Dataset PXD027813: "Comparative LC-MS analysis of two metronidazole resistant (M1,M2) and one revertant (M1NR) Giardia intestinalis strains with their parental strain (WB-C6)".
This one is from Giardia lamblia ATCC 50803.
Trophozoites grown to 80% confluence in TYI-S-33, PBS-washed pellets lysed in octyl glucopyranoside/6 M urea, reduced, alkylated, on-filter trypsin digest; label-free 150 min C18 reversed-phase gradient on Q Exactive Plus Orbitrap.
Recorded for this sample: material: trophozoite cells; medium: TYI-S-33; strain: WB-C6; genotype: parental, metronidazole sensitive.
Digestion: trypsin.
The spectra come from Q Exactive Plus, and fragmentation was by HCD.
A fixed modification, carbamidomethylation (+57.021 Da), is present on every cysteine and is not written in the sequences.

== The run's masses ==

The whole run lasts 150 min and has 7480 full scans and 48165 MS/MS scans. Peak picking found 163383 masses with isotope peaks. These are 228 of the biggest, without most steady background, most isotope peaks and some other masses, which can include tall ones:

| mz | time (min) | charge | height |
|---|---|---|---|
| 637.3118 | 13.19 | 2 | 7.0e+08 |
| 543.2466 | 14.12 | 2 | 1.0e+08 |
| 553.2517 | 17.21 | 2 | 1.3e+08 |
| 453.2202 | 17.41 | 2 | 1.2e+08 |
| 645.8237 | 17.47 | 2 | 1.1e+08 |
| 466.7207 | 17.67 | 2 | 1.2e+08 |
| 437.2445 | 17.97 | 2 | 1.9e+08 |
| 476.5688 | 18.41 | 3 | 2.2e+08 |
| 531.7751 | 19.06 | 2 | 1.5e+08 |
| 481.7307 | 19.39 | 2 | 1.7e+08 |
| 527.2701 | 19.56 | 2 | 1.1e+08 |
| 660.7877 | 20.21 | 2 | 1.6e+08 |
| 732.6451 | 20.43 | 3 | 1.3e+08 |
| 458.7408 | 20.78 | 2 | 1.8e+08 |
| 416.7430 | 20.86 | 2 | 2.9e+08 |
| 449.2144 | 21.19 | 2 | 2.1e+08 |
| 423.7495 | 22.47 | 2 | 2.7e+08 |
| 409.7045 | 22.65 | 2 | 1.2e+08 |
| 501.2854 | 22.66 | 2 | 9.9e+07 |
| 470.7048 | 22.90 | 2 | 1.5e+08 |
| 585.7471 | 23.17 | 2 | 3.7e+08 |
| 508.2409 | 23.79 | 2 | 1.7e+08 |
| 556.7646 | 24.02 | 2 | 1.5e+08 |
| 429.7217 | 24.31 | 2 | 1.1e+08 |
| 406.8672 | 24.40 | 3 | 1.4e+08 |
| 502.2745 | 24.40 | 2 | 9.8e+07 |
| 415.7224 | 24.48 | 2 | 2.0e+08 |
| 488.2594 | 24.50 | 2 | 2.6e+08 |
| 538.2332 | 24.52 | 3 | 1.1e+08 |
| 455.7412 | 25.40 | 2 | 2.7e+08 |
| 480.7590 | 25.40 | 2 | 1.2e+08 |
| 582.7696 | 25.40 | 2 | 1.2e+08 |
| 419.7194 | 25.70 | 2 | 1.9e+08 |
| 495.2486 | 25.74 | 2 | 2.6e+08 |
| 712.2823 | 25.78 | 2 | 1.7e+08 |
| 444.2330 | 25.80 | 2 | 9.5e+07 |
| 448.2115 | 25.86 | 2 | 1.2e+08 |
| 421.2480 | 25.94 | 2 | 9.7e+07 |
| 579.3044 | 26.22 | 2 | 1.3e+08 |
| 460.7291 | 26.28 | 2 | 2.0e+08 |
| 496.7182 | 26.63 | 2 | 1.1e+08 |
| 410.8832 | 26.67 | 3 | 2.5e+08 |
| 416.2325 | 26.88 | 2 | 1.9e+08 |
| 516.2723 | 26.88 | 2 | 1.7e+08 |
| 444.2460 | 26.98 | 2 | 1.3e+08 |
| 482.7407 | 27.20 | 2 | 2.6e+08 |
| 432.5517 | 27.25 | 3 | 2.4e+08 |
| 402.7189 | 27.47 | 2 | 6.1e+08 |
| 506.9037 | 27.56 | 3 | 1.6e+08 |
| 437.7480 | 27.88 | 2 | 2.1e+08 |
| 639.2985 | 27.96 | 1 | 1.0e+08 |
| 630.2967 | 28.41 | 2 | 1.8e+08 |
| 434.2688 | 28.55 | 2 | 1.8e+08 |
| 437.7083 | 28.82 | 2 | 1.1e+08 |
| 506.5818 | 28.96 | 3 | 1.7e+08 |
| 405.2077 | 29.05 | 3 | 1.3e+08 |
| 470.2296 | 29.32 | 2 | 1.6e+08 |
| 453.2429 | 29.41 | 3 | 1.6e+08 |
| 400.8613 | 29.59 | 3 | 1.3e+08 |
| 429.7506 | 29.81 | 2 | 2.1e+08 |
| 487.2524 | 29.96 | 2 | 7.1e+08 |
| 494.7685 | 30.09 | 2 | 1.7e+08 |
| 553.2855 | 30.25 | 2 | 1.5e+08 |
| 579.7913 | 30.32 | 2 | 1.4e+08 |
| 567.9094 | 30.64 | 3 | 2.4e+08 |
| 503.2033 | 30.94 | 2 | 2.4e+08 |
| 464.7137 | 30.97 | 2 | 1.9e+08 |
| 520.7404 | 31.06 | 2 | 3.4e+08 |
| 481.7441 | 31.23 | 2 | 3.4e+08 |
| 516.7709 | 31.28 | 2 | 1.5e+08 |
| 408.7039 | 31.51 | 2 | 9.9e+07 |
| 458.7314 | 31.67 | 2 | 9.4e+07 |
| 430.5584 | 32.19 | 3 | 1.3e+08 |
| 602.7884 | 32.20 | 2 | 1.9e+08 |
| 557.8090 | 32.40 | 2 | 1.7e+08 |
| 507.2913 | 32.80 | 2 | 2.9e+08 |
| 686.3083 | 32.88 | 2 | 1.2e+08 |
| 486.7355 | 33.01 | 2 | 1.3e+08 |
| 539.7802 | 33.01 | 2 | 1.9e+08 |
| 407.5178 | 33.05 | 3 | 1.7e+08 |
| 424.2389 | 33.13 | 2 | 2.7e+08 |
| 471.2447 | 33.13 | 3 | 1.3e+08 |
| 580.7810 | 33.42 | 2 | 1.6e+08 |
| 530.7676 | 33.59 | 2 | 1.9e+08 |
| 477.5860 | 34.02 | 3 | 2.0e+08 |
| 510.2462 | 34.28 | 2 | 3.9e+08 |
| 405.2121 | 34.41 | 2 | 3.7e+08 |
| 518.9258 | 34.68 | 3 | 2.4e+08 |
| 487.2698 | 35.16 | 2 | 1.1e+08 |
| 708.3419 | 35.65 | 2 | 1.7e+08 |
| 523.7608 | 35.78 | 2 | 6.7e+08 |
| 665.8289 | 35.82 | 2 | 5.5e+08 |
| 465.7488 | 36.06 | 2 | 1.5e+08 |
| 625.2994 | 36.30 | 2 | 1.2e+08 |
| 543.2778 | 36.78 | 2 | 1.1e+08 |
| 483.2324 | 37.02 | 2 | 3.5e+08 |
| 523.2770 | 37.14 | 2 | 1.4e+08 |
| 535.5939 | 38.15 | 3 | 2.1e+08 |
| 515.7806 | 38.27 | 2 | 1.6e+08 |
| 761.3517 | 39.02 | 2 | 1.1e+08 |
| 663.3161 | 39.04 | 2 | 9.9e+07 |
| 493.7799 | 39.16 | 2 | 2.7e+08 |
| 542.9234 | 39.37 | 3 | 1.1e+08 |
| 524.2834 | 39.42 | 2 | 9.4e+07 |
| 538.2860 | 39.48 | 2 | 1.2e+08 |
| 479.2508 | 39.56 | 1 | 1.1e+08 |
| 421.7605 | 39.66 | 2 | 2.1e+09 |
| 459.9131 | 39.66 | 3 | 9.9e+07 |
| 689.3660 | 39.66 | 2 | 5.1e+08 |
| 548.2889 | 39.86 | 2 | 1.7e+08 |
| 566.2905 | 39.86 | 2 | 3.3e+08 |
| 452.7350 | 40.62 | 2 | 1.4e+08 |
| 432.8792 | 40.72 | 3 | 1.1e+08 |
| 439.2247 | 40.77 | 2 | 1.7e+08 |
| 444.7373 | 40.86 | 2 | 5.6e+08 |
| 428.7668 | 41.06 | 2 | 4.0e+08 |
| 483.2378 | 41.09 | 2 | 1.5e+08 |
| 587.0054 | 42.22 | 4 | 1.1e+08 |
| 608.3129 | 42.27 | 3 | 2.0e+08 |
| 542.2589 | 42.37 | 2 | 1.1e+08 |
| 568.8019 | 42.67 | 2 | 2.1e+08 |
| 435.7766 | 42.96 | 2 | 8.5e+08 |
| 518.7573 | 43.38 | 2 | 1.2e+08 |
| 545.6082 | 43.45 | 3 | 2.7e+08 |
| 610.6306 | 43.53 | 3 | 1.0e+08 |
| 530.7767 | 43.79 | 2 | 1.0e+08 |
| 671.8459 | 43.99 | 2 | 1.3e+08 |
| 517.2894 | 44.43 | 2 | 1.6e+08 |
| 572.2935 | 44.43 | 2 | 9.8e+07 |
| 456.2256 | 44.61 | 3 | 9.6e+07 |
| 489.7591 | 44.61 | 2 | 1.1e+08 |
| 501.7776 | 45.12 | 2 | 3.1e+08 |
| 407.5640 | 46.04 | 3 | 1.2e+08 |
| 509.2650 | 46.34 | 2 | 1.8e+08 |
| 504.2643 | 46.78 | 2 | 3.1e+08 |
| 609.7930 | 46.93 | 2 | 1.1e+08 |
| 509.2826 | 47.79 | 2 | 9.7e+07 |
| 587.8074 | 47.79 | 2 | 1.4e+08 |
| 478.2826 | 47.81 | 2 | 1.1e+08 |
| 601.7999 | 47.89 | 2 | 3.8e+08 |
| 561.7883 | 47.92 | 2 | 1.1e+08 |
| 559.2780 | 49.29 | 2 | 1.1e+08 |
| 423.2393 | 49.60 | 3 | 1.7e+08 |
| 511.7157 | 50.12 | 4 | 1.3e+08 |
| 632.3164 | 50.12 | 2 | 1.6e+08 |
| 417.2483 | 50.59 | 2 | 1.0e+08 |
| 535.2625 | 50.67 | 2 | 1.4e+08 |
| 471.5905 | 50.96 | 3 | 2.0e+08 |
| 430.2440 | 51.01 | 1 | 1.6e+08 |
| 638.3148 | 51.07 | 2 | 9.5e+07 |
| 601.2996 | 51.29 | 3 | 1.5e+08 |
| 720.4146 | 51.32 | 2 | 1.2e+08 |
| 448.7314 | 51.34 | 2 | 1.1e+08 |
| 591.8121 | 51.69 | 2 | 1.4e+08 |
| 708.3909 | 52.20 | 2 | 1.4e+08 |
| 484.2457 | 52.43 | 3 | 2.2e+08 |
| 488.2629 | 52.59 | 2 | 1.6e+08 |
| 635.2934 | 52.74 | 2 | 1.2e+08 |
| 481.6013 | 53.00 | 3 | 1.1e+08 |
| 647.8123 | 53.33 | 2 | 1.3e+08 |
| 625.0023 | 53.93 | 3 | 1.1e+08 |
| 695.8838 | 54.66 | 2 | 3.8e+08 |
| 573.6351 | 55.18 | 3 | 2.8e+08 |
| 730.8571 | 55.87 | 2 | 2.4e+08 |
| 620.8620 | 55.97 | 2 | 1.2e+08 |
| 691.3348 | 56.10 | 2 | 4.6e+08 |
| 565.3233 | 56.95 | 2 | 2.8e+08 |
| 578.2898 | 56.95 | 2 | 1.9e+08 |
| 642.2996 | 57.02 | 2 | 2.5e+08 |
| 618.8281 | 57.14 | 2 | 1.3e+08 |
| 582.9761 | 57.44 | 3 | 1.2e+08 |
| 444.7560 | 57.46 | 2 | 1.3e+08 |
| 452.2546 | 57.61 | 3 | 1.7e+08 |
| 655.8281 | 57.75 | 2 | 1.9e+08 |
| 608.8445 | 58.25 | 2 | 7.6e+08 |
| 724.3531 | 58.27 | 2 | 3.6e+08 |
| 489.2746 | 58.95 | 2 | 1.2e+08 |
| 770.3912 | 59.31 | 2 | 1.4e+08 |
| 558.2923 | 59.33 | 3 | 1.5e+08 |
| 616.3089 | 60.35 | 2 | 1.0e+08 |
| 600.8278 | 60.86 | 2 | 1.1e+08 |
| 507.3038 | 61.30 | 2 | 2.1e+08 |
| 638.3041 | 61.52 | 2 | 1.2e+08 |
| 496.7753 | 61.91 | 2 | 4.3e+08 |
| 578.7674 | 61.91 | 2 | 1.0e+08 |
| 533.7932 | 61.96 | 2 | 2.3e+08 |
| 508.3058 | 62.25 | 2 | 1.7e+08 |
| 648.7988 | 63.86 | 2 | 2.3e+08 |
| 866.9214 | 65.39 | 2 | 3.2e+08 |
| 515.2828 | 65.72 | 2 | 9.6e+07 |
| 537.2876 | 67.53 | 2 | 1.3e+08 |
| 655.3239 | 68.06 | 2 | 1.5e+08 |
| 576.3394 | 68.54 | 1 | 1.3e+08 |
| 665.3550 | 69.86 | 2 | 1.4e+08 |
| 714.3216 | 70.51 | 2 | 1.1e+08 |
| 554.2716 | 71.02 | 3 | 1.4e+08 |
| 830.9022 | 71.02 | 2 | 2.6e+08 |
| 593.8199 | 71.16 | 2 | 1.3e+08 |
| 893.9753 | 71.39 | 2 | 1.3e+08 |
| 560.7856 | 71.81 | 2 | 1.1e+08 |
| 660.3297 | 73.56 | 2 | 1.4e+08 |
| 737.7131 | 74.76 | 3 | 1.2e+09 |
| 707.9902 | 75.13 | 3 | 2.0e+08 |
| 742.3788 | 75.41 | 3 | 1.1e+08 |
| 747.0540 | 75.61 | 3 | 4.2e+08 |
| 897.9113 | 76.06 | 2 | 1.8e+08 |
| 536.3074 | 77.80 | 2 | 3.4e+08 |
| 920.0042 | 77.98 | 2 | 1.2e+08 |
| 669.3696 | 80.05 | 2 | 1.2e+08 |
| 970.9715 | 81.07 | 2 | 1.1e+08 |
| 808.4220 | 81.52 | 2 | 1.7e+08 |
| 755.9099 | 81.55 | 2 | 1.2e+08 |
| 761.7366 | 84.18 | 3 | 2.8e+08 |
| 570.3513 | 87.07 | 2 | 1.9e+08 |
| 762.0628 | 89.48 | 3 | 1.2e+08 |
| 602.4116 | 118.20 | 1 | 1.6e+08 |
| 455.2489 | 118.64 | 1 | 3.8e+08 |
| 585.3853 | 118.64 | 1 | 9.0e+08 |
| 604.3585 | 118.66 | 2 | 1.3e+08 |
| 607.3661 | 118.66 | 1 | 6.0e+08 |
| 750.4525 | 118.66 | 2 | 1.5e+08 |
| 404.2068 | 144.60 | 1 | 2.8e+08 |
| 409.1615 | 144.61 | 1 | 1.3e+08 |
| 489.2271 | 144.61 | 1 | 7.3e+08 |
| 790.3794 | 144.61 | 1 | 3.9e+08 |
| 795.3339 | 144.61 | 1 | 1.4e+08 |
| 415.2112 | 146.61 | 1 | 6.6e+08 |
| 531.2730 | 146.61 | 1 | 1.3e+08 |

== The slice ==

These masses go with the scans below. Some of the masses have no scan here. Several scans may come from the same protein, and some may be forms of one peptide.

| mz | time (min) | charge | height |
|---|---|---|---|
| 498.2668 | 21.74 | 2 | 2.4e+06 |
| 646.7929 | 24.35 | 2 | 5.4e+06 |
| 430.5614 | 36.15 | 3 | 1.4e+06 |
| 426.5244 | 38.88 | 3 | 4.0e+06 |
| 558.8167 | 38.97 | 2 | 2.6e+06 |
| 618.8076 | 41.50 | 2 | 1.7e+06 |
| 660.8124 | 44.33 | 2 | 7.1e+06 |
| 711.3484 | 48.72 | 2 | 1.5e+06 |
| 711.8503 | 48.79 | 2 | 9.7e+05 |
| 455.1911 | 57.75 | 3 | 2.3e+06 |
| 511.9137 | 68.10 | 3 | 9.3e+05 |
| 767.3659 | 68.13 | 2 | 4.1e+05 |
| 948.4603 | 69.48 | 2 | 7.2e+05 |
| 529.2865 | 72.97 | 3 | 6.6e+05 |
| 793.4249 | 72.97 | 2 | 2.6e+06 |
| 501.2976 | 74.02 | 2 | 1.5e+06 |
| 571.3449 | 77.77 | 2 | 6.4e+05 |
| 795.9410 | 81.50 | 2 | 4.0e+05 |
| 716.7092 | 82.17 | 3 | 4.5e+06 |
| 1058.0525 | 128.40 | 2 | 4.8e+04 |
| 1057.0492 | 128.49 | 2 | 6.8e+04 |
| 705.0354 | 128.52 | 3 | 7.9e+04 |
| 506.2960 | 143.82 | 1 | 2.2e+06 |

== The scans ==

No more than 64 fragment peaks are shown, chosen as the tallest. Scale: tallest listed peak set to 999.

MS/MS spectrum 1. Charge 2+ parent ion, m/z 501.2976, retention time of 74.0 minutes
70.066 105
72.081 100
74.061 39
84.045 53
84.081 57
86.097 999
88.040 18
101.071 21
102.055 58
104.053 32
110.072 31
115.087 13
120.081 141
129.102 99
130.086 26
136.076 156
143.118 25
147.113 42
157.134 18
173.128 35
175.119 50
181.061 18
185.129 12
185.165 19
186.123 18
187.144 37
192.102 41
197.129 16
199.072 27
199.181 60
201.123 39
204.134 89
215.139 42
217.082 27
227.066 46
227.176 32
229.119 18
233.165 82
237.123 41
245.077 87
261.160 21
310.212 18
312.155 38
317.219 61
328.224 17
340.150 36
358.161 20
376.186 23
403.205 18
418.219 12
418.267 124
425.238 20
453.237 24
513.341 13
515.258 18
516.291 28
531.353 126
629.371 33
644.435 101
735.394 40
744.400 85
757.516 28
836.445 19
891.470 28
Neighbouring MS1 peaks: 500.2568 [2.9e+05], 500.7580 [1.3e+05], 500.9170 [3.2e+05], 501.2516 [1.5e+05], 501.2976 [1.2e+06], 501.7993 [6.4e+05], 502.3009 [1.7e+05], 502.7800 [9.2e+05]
Peptide candidates:
- EDILLTLGK - 99%
Protein: Uncharacterized protein (GL50803_0010232, A8BUQ3)
Annotated peaks:
y1 +K: 147.113
y2 +G: 204.134
y3 +L: 317.219
y4 +T: 418.267
y5 +L: 531.353
y6 +L: 644.435
y7 +I: 757.516
b2 +ED: 245.077
b3 +I: 358.161
y1-H2O: 129.102
y1-NH3: 130.086
y2-H2O: 186.123
y4-NH3²⁺: 201.123
y5-H2O: 513.341
b2-H2O: 227.066
b3-H2O: 340.150
b4-H2O: 453.237
a1: 102.055
a2: 217.082
int(LT-CO): 187.144
int(LT-H2O): 197.129
int(IL-CO): 199.181
int(LT): 215.139
int(IL): 227.176
int(DI): 229.119
int(LLT-H2O): 310.212
int(LLT): 328.224
immonium T: 74.061
immonium E-H2O: 84.045
immonium K-NH3: 84.081
immonium L/I: 86.097
immonium D: 88.040

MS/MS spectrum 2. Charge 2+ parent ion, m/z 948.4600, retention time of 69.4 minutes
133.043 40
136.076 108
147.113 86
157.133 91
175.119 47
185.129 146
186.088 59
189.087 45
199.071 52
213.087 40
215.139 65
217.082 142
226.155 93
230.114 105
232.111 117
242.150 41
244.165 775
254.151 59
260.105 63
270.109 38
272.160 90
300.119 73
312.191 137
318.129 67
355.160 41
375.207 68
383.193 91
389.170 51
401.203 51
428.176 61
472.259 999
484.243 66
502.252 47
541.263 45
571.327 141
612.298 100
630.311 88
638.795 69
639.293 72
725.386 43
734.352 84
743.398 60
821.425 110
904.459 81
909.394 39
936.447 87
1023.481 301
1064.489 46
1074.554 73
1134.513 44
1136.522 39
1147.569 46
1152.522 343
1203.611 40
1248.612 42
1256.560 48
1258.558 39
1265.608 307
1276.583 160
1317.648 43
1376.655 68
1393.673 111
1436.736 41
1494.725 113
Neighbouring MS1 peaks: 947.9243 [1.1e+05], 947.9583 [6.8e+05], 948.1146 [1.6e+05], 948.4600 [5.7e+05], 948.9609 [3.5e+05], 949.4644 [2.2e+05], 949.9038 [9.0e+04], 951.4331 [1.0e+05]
Peptide candidates:
- LASETQLESDSYVPMPK picked at isotope +1 - 99%
Protein: RuvB-like helicase (GL50803_009825, A8BGC8)
Annotated peaks:
y1 +K: 147.113
y2 +P: 244.165
y3 +M: 375.207
y4 +P: 472.259
y5 +V: 571.327
y7 +SY: 821.425
y8 +D: 936.447
y9 +S: 1023.481
y10 +E: 1152.522
y11 +L: 1265.608
y12 +Q: 1393.673
y13 +T: 1494.725
b2 +LA: 185.129
b3 +S: 272.160
b4 +E: 401.203
b5 +T: 502.252
b6 +Q: 630.311
b7 +L: 743.398
y2-H2O: 226.155
y10-H2O: 1134.513
y12-NH3: 1376.655
b3-H2O: 254.151
b4-H2O: 383.193
b5-H2O: 484.243
b6-H2O: 612.298
b7-H2O: 725.386
a2: 157.133
int(SE-CO): 189.087
int(SE-H2O): 199.071
int(SE): 217.082
int(TQ): 230.114
int(QL): 242.150
int(SET-H2O): 300.119
int(SET): 318.129
int(ASET): 389.170
immonium Y: 136.076

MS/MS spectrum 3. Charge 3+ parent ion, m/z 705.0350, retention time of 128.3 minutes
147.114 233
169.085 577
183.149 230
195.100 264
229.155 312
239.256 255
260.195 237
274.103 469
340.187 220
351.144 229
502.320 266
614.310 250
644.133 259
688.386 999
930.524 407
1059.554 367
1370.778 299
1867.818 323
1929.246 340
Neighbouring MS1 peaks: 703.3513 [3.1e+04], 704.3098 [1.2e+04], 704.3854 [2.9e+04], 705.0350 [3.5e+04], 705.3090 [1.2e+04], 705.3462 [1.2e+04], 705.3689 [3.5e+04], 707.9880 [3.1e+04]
Peptide candidates:
- SADINLETPIEEIADEIIK - 90%
Protein: Uncharacterized protein (GL50803_0010232, A8BUQ3)
Annotated peaks:
y1 +K: 147.114
y2 +I: 260.195
y4 +EI: 502.320
y6 +AD: 688.386
y8 +EI: 930.524
y9 +E: 1059.554
b3 +SAD: 274.103
b6 +INL: 614.310
int(PIE): 340.187

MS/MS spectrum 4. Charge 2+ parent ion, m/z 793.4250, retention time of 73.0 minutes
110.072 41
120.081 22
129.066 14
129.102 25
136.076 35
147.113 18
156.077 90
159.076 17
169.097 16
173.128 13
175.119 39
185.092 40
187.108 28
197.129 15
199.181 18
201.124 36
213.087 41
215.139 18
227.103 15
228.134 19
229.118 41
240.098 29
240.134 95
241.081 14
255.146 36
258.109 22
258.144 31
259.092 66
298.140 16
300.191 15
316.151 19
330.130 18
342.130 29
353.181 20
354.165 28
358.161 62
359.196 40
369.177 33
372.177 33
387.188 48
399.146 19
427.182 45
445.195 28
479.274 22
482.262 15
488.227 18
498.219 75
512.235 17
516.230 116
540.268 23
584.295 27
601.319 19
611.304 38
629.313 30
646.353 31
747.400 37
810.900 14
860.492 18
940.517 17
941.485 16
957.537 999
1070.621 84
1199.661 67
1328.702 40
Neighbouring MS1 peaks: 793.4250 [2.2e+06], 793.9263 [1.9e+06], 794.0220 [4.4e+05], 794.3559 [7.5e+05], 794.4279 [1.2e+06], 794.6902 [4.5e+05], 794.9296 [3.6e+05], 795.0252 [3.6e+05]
Peptide candidates:
- ASVEEIPLTSAALER - 99%
Protein: RuvB-like helicase (GL50803_009825, A8BGC8)
Annotated peaks:
y1 +R: 175.119
y6: 646.353
y7 +T: 747.400
y8 +L: 860.492
y9 +P: 957.537
y9²⁺: 479.274
y10 +I: 1070.621
y11 +E: 1199.661
y12 +E: 1328.702
b2 +AS: 159.076
b3 +V: 258.144
b4 +E: 387.188
b5 +E: 516.230
b6 +I: 629.313
b3-H2O: 240.134
b4-H2O: 369.177
b5-H2O: 498.219
b6-H2O: 611.304
a4: 359.196
a6: 601.319
int(SV-H2O): 169.097
int(SV): 187.108
int(LT-H2O): 197.129
int(VE-CO): 201.124
int(LT): 215.139
int(VE): 229.118
int(EE-H2O): 241.081
int(EE): 259.092
int(SVE-H2O): 298.140
int(SVE): 316.151
int(EEI-H2O): 354.165
int(VEE): 358.161
int(EEI): 372.177
int(SVEE): 445.195

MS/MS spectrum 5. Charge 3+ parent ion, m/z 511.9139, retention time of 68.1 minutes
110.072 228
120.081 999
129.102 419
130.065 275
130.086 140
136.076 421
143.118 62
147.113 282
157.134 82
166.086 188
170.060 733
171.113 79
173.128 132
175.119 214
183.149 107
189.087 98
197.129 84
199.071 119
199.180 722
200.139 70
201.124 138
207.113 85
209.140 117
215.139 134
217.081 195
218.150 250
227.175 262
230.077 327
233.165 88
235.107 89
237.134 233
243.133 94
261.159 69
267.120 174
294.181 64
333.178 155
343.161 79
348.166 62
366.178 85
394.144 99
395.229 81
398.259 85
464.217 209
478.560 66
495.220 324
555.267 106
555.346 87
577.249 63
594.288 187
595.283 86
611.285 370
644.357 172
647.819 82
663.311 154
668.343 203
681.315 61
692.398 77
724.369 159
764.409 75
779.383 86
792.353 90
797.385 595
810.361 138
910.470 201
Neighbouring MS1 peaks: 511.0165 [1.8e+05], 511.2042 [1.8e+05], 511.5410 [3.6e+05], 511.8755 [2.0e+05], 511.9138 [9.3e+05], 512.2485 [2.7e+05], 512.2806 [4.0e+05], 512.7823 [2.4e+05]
Peptide candidates:
- HVEEVSELFMDAK - 99%
Protein: RuvB-like helicase (GL50803_009825, A8BGC8)
Annotated peaks:
y1 +K: 147.113
y2 +A: 218.150
y3 +D: 333.178
y4 +M: 464.217
y5 +F: 611.285
y6 +L: 724.369
b2 +HV: 237.134
b3 +E: 366.178
b4 +E: 495.220
b5 +V: 594.288
b6 +S: 681.315
b7 +E: 810.361
y1-H2O: 129.102
y1-NH3: 130.086
y2-H2O: 200.139
y2-NH3: 201.124
b3-H2O: 348.166
b6-H2O: 663.311
b7-H2O: 792.353
a2: 209.140
int(FMD): 394.144
immonium H: 110.072
immonium F: 120.081

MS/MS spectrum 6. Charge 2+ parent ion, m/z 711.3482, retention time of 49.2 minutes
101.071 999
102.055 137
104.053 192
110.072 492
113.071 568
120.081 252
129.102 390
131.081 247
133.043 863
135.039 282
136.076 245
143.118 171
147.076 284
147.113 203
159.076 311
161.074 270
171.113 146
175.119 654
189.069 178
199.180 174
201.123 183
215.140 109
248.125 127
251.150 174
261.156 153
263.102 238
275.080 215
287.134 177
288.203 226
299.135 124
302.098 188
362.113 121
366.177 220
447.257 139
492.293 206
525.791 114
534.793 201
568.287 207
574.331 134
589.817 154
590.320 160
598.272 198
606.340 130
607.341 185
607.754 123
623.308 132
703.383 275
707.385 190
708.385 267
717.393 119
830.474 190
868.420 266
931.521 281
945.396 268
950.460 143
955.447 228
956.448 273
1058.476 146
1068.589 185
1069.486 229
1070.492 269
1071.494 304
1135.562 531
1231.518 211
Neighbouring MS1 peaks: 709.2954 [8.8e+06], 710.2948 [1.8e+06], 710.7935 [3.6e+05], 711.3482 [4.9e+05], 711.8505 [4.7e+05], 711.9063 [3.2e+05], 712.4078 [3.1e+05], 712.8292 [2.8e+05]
Peptide candidates:
- SAQPSFEEVSVNK - 90%
Protein: Uncharacterized protein (GL50803_0010232, A8BUQ3)
Annotated peaks:
y1 +K: 147.113
y2 +N: 261.156
y4 +SV: 447.257
y10: 1135.562
y10²⁺: 568.287
b2 +SA: 159.076
b3 +Q: 287.134
y1-H2O: 129.102
y11-H2O²⁺: 623.308
b4-H2O: 366.177
a2: 131.081
immonium Q: 101.071
immonium E: 102.055
immonium F: 120.081
Likely interfering peptide: LLQHTLQLATER [z=2] - y1 175.119, b4 492.293, y6 717.393, y7 830.474, y8 931.521

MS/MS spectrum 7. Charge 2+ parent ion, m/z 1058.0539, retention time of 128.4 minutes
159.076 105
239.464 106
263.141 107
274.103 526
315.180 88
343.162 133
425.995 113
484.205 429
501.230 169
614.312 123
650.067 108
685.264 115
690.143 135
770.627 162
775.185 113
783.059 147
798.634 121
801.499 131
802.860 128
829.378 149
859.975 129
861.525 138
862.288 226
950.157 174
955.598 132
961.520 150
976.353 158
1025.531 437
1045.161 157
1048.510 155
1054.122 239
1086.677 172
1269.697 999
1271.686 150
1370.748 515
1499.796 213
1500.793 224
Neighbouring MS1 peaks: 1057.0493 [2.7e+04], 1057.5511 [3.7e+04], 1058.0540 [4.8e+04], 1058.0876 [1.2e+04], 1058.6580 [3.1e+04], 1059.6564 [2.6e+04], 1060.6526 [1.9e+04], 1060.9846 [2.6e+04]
Peptide candidates:
- SADINLETPIEEIADEIIK picked at isotope +2 - 90%
Protein: Uncharacterized protein (GL50803_0010232, A8BUQ3)
Annotated peaks:
y11: 1269.697
y12 +T: 1370.748
y13 +E: 1499.796
b2 +SA: 159.076
b3 +D: 274.103
b5 +IN: 501.230
b6 +L: 614.312
b5-NH3: 484.205
int(DIN): 343.162
y13 isotope: 1500.793

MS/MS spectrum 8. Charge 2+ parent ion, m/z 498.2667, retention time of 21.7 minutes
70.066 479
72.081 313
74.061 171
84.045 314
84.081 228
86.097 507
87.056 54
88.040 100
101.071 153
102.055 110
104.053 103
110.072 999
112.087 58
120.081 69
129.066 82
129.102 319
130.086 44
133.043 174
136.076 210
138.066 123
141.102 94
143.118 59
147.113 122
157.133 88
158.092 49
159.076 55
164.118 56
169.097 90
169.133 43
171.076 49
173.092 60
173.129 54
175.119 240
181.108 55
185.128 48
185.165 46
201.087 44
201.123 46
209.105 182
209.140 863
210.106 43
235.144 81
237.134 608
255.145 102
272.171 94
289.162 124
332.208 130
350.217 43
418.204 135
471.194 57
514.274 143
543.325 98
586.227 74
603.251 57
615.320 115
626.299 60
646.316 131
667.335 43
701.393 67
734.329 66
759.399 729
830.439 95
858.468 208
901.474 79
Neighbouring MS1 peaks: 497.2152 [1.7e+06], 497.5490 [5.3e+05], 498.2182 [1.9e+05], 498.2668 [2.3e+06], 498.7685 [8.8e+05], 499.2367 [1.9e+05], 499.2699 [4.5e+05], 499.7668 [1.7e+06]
Peptide candidates:
- HVLLDENR - 99%
Protein: Uncharacterized protein (GL50803_0010232, A8BUQ3)
Annotated peaks:
y1 +R: 175.119
y2 +N: 289.162
y3 +E: 418.204
y5 +LD: 646.316
y6 +L: 759.399
y7 +V: 858.468
b2 +HV: 237.134
b3 +L: 350.217
y1-NH3: 158.092
b3-H2O: 332.208
a2: 209.140
immonium V: 72.081
immonium E-H2O: 84.045
immonium L/I: 86.097
immonium N: 87.056
immonium D: 88.040
immonium E: 102.055
immonium H: 110.072
immonium R-NH3: 112.087

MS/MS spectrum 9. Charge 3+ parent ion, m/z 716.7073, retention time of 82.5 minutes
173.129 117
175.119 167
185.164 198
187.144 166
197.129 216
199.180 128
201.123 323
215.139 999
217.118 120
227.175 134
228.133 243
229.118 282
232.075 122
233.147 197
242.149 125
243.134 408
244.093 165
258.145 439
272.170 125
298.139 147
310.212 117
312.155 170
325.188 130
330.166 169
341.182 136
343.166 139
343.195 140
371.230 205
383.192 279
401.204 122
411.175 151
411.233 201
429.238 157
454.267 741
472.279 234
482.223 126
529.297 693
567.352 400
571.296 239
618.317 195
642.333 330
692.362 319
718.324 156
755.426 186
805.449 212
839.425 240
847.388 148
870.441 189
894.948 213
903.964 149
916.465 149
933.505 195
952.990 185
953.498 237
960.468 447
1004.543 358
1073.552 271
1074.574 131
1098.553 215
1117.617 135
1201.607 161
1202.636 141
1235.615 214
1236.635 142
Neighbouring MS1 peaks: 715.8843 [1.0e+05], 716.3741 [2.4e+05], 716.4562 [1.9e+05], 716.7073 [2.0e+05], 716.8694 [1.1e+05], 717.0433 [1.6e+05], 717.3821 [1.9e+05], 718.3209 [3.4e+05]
Peptide candidates:
- EIVQDITLHDLDIANANPR picked at isotope +1 - 98%
Protein: RuvB-like helicase (GL50803_009825, A8BGC8)
Annotated peaks:
y1 +R: 175.119
y2 +P: 272.170
y5 +NAN: 571.296
y6 +A: 642.333
y7 +I: 755.426
y8 +D: 870.441
y10 +DL: 1098.553
y11 +H: 1235.615
y11²⁺: 618.317
y15²⁺: 839.425
y17²⁺ +VQ: 952.990
b2 +EI: 243.134
y16-NH3²⁺: 894.948
a2: 215.139
int(DIT-H2O): 312.155
int(DIT): 330.166
y17²⁺ isotope: 953.498

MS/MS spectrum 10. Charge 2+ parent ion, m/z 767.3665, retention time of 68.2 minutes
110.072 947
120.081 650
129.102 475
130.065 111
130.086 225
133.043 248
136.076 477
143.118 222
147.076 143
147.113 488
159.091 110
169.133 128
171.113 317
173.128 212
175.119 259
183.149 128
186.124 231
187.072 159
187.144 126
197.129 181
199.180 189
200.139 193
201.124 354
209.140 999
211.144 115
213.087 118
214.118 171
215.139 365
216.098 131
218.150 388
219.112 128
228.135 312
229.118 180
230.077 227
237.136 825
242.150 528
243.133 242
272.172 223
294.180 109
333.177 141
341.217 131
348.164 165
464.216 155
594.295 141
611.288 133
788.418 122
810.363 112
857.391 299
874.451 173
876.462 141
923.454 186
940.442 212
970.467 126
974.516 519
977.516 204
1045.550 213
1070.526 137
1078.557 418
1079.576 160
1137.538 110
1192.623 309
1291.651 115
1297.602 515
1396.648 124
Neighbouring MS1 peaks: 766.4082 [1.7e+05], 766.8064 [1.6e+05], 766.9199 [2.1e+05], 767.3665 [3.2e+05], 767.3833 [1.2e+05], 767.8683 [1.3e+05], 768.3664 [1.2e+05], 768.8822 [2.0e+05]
The same neutral mass as scan 5, at another charge and at about the same time. Shared peaks include that scan's b2, b5, b7, y1, y2, y3, y4 and y5.
Peptide candidates:
- HVEEVSELFMDAK - 99%
Protein: RuvB-like helicase (GL50803_009825, A8BGC8)
Annotated peaks:
y1 +K: 147.113
y2 +A: 218.150
y3 +D: 333.177
y4 +M: 464.216
y5 +F: 611.288
y8 +SEL: 940.442
y11 +EEV: 1297.602
y12 +V: 1396.648
b2 +HV: 237.136
b5 +EEV: 594.295
b7 +SE: 810.363
b8 +L: 923.454
b9 +F: 1070.526
y1-H2O: 129.102
y1-NH3: 130.086
y2-H2O: 200.139
y2-NH3: 201.124
b3-H2O: 348.164
a2: 209.140
int(DA): 187.072
int(EL-CO): 215.139
int(VE): 229.118
int(EL): 243.133
immonium H: 110.072
immonium F: 120.081

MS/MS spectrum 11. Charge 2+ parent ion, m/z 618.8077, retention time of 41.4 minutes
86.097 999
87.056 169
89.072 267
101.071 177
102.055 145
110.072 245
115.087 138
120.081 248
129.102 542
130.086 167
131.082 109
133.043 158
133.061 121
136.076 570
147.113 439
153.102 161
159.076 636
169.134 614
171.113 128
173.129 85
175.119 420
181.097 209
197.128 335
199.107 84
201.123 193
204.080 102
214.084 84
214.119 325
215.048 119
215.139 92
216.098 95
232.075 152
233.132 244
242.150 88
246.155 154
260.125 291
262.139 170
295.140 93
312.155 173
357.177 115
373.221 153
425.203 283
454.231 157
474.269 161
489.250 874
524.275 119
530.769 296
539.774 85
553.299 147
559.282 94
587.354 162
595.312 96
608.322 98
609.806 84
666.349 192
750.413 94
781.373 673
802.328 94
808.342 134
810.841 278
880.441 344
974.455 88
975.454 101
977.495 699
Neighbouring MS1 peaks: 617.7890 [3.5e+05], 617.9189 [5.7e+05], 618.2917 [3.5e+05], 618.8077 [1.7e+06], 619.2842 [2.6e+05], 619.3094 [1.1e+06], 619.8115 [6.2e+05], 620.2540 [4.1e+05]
Peptide candidates:
- TGTPVDAAVYDK - 99%
Protein: Uncharacterized protein (GL50803_0010232, A8BUQ3)
Annotated peaks:
y1 +K: 147.113
y2 +D: 262.139
y3 +Y: 425.203
y4 +V: 524.275
y5 +A: 595.312
y6 +A: 666.349
y7 +D: 781.373
y8 +V: 880.441
y9 +P: 977.495
y9²⁺: 489.250
y10²⁺ +T: 539.774
b2 +TG: 159.076
b3 +T: 260.125
b4 +P: 357.177
y1-H2O: 129.102
y1-NH3: 130.086
y10-H2O²⁺: 530.769
y11-H2O²⁺: 559.282
a2: 131.082
parent-H2O²⁺: 609.806
int(PV-CO): 169.134
int(AV): 171.113
int(TP-H2O): 181.097
int(PV): 197.128
int(TP): 199.107
int(AAV): 242.150
int(PVD): 312.155
int(PVDAA): 454.231
int(PVDAAV): 553.299
immonium Y: 136.076

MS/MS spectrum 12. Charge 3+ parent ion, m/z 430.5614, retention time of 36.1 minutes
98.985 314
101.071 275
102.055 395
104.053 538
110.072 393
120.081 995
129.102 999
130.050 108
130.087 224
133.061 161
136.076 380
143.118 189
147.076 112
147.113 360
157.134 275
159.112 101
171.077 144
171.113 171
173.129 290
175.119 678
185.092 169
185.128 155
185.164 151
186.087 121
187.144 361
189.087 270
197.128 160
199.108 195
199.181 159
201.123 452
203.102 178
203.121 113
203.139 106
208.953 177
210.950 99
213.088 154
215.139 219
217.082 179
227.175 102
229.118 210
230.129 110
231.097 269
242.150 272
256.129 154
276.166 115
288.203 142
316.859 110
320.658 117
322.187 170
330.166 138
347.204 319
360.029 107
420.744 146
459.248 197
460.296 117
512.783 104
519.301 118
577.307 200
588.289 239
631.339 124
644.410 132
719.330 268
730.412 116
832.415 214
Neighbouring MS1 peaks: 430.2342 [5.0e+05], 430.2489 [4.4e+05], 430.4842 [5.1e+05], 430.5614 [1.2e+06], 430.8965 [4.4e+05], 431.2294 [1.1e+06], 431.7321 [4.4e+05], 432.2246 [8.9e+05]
Peptide candidates:
- KTEVLMEHFR - 99%
Protein: RuvB-like helicase (GL50803_009825, A8BGC8)
Annotated peaks:
y1 +R: 175.119
y2 +F: 322.187
y3 +H: 459.248
y3²⁺: 230.129
y4 +E: 588.289
y5 +M: 719.330
y6 +L: 832.415
int(TEV): 330.166
immonium E: 102.055
immonium M: 104.053
immonium H: 110.072
immonium F: 120.081

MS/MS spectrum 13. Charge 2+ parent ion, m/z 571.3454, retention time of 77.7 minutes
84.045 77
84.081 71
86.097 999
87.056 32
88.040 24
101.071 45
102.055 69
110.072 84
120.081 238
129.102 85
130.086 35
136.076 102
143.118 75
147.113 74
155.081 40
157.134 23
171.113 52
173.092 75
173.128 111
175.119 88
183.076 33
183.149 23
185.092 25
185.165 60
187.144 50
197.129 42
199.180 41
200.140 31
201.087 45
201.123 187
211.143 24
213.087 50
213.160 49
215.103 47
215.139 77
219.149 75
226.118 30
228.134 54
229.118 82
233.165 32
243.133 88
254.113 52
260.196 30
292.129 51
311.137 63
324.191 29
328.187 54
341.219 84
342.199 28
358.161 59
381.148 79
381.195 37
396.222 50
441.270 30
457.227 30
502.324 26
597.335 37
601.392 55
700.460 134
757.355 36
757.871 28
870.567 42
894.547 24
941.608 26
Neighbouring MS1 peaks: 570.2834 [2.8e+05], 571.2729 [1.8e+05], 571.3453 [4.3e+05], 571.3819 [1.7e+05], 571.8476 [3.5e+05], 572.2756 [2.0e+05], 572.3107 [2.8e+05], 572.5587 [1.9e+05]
Peptide candidates:
- EAAGIVVELIK - 99%
Protein: RuvB-like helicase (GL50803_009825, A8BGC8)
Annotated peaks:
y1 +K: 147.113
y2 +I: 260.196
y4 +EL: 502.324
y5 +V: 601.392
y6 +V: 700.460
y8 +GI: 870.567
y9 +A: 941.608
b2 +EA: 201.087
y1-H2O: 129.102
y1-NH3: 130.086
b2-H2O: 183.076
b3-H2O: 254.113
b4-H2O: 311.137
a1: 102.055
a2: 173.092
int(VVE): 328.187
int(AGIV): 341.219
int(IVVE): 441.270
immonium E-H2O: 84.045
immonium K-NH3: 84.081
immonium L/I: 86.097

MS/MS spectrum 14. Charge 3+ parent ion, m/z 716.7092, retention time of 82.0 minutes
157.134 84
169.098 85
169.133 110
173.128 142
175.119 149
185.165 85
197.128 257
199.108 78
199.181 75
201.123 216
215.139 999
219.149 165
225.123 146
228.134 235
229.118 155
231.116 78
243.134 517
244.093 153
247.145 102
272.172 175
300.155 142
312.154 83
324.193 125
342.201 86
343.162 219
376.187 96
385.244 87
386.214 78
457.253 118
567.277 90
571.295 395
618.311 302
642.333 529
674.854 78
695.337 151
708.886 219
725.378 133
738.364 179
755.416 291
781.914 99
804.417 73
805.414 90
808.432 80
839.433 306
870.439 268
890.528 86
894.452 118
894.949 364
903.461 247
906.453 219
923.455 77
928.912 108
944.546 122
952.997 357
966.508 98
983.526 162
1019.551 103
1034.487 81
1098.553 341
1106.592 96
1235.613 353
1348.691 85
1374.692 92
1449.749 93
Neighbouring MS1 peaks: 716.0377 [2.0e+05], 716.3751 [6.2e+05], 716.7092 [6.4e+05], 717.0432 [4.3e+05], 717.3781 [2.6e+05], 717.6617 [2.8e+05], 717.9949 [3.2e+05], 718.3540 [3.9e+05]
Peptide candidates:
- EIVQDITLHDLDIANANPR picked at isotope +1 - 99%
Protein: RuvB-like helicase (GL50803_009825, A8BGC8)
Annotated peaks:
y1 +R: 175.119
y2 +P: 272.172
y3 +N: 386.214
y4 +A: 457.253
y5 +N: 571.295
y6 +A: 642.333
y7 +I: 755.416
y8 +D: 870.439
y9 +L: 983.526
y10 +D: 1098.553
y11 +H: 1235.613
y11²⁺: 618.311
y12 +L: 1348.691
y12²⁺: 674.854
y13 +T: 1449.749
y13²⁺: 725.378
y14²⁺ +I: 781.914
y15²⁺ +D: 839.433
y16²⁺ +Q: 903.461
y17²⁺ +V: 952.997
b2 +EI: 243.134
b3 +V: 342.201
y9-NH3: 966.508
y16-H2O²⁺: 894.452
y16-NH3²⁺: 894.949
b2-H2O: 225.123
b3-H2O: 324.193
b5-H2O: 567.277
b12-H2O: 1374.692
a2: 215.139
int(DI-CO): 201.123
int(VQ): 228.134
int(DI): 229.118
int(QD): 244.093
int(DIA): 300.155
int(VQD): 343.162

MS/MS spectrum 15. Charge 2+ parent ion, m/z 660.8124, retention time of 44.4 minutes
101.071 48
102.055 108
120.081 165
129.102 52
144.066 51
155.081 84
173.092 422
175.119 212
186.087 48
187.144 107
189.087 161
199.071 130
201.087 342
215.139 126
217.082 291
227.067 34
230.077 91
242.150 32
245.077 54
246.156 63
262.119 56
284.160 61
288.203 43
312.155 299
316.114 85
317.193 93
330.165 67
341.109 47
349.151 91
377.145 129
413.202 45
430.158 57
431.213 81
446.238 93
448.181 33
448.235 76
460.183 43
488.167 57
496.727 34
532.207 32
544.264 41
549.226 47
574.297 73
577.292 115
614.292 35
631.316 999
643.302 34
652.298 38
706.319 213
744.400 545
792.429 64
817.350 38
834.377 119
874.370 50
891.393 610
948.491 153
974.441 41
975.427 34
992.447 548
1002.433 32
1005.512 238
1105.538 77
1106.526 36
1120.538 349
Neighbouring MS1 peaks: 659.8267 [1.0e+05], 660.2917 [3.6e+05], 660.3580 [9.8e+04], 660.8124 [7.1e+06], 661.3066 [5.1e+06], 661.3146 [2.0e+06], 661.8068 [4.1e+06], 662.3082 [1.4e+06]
Peptide candidates:
- AEDGGFIGQEAAR - 99%
Protein: RuvB-like helicase (GL50803_009825, A8BGC8)
Annotated peaks:
y1 +R: 175.119
y2 +A: 246.156
y3 +A: 317.193
y4 +E: 446.238
y5 +Q: 574.297
y6 +G: 631.316
y7 +I: 744.400
y9 +GF: 948.491
y10 +G: 1005.512
y11 +D: 1120.538
b2 +AE: 201.087
b3 +D: 316.114
b5 +GG: 430.158
y6-NH3: 614.292
a2: 173.092
parent-NH3²⁺: 652.298
int(GQ): 186.087
int(ED-CO): 217.082
int(ED-H2O): 227.067
int(DGG): 230.077
int(ED): 245.077
int(GGF): 262.119
int(DGGF): 377.145
immonium Q: 101.071
immonium E: 102.055
immonium F: 120.081

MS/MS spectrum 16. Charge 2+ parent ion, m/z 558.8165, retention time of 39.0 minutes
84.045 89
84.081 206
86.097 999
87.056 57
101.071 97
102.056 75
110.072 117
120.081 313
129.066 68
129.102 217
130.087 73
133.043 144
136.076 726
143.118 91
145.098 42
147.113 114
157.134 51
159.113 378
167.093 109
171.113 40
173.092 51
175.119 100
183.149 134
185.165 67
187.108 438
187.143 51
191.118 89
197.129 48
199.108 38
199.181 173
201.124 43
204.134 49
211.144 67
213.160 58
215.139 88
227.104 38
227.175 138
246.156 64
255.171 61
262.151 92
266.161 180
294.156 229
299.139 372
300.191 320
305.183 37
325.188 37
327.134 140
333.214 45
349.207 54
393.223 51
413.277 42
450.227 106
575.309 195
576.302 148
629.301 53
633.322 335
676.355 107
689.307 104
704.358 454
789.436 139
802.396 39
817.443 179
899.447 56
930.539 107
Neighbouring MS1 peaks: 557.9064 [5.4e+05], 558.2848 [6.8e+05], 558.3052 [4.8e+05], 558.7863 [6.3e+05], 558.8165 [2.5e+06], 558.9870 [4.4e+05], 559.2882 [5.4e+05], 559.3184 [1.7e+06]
Peptide candidates:
- SVLLAGPSSTGK - 99%
Protein: RuvB-like helicase (GL50803_009825, A8BGC8)
Annotated peaks:
y1 +K: 147.113
y2 +G: 204.134
y3 +T: 305.183
y6 +PSS: 576.302
y7 +G: 633.322
y8 +A: 704.358
y9 +L: 817.443
b2 +SV: 187.108
b3 +L: 300.191
b4 +L: 413.277
y1-H2O: 129.102
y1-NH3: 130.087
a2: 159.113
immonium K-NH3: 84.081
immonium L/I: 86.097

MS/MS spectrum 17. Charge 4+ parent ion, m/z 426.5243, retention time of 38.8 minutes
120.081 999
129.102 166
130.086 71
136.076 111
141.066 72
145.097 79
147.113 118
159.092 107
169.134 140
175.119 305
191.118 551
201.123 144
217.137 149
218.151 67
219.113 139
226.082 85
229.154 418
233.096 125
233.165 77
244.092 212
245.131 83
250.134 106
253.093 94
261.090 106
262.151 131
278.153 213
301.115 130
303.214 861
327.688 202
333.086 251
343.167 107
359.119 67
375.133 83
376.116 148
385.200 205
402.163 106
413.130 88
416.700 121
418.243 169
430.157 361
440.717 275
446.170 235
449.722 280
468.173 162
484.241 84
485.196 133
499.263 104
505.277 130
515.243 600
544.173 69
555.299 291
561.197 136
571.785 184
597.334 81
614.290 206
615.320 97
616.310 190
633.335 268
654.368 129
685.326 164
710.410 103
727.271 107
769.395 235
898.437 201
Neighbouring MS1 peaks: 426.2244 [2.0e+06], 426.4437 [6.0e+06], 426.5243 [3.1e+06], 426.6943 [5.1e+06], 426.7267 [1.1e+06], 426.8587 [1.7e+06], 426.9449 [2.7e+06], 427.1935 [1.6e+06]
Peptide candidates: no reliable match

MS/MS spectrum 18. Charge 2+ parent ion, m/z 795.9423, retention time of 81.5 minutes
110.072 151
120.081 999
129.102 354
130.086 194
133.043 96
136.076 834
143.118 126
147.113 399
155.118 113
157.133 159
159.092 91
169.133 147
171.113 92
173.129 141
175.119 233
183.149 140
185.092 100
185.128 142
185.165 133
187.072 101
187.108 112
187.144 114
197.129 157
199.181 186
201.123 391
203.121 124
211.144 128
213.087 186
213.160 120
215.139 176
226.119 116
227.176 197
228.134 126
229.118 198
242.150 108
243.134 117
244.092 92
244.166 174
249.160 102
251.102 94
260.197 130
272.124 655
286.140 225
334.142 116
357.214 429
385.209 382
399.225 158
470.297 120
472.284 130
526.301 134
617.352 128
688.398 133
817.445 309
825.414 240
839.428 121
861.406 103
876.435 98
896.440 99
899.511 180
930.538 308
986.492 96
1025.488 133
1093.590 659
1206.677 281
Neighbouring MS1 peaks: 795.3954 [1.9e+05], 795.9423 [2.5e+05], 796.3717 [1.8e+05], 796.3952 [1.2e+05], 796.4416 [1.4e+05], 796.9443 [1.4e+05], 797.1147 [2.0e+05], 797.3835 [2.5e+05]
Peptide candidates:
- VGDIIYIEANSGLVK - 99%
Protein: RuvB-like helicase (GL50803_009825, A8BGC8)
Annotated peaks:
y1 +K: 147.113
y7: 688.398
y8 +E: 817.445
y9 +I: 930.538
y10 +Y: 1093.590
y11 +I: 1206.677
b3 +VGD: 272.124
b4 +I: 385.209
y1-NH3: 130.086
a2: 129.102
a4: 357.214
int(GDI): 286.140
int(GDII): 399.225
immonium Y: 136.076

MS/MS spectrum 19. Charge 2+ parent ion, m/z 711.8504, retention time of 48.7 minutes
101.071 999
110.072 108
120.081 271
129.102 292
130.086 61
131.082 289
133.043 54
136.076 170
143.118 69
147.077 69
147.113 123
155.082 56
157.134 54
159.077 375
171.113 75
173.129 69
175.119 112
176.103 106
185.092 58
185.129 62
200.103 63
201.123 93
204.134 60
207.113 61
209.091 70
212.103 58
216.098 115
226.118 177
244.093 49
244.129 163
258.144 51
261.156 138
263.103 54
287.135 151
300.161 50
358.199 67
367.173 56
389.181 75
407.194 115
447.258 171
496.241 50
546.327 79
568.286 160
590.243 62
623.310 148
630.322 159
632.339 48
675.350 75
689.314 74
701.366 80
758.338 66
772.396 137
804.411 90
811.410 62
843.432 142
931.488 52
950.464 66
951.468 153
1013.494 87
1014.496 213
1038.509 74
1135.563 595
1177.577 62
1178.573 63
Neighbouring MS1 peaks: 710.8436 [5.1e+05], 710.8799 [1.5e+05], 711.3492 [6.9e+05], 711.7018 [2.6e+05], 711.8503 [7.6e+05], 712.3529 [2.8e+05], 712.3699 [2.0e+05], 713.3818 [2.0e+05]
Peptide candidates:
- SAQPSFEEVSVNK picked at isotope +1 - 99%
Protein: Uncharacterized protein (GL50803_0010232, A8BUQ3)
Annotated peaks:
y1 +K: 147.113
y2 +N: 261.156
y4 +SV: 447.258
y5 +V: 546.327
y7 +EE: 804.411
y9 +SF: 1038.509
y10 +P: 1135.563
y10²⁺: 568.286
b2 +SA: 159.077
b3 +Q: 287.135
y1-H2O: 129.102
y1-NH3: 130.086
y2-NH3: 244.129
y11-H2O²⁺: 623.310
a2: 131.082
int(PSFEE): 590.243
int(PSFEEV): 689.314
immonium Q: 101.071
immonium F: 120.081

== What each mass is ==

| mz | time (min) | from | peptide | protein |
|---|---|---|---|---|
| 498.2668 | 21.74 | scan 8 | HVLLDENR | Uncharacterized protein (A8BUQ3) |
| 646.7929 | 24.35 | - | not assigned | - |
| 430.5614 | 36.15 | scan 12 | KTEVLMEHFR | RuvB-like helicase (A8BGC8) |
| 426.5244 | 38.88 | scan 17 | not assigned | - |
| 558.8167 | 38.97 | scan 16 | SVLLAGPSSTGK | RuvB-like helicase (A8BGC8) |
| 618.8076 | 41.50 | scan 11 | TGTPVDAAVYDK | Uncharacterized protein (A8BUQ3) |
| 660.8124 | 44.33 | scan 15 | AEDGGFIGQEAAR | RuvB-like helicase (A8BGC8) |
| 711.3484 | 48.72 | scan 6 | SAQPSFEEVSVNK | Uncharacterized protein (A8BUQ3) |
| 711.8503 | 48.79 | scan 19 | SAQPSFEEVSVNK picked at isotope +1 | Uncharacterized protein (A8BUQ3) |
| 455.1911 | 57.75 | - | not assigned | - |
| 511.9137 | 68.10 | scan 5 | HVEEVSELFMDAK | RuvB-like helicase (A8BGC8) |
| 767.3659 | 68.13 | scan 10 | HVEEVSELFMDAK | RuvB-like helicase (A8BGC8) |
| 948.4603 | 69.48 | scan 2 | LASETQLESDSYVPMPK picked at isotope +1 | RuvB-like helicase (A8BGC8) |
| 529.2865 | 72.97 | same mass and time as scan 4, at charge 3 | ASVEEIPLTSAALER | RuvB-like helicase (A8BGC8) |
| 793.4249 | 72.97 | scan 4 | ASVEEIPLTSAALER | RuvB-like helicase (A8BGC8) |
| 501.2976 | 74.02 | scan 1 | EDILLTLGK | Uncharacterized protein (A8BUQ3) |
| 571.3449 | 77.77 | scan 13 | EAAGIVVELIK | RuvB-like helicase (A8BGC8) |
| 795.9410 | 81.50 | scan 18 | VGDIIYIEANSGLVK | RuvB-like helicase (A8BGC8) |
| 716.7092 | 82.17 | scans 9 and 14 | EIVQDITLHDLDIANANPR picked at isotope +1 | RuvB-like helicase (A8BGC8) |
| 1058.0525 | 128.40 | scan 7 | SADINLETPIEEIADEIIK picked at isotope +2 | Uncharacterized protein (A8BUQ3) |
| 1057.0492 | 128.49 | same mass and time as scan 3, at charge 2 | SADINLETPIEEIADEIIK | Uncharacterized protein (A8BUQ3) |
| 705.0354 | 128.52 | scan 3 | SADINLETPIEEIADEIIK | Uncharacterized protein (A8BUQ3) |
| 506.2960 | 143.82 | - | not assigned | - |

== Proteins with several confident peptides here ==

- Scans 1, 3, 6, 7, 8, 11 and 19: 5 peptides of Uncharacterized protein (GL50803_0010232, A8BUQ3). These scans cover residues 61-72, 77-89, 199-226 and 623-630 of its 669 residues.
- Scans 2, 4, 5, 9, 10, 12, 13, 14, 15, 16 and 18: 9 peptides of RuvB-like helicase (GL50803_009825, A8BGC8). These scans cover residues 35-58, 66-77, 109-118, 188-202, 210-226, 234-252, 380-394 and 441-453 of its 468 residues.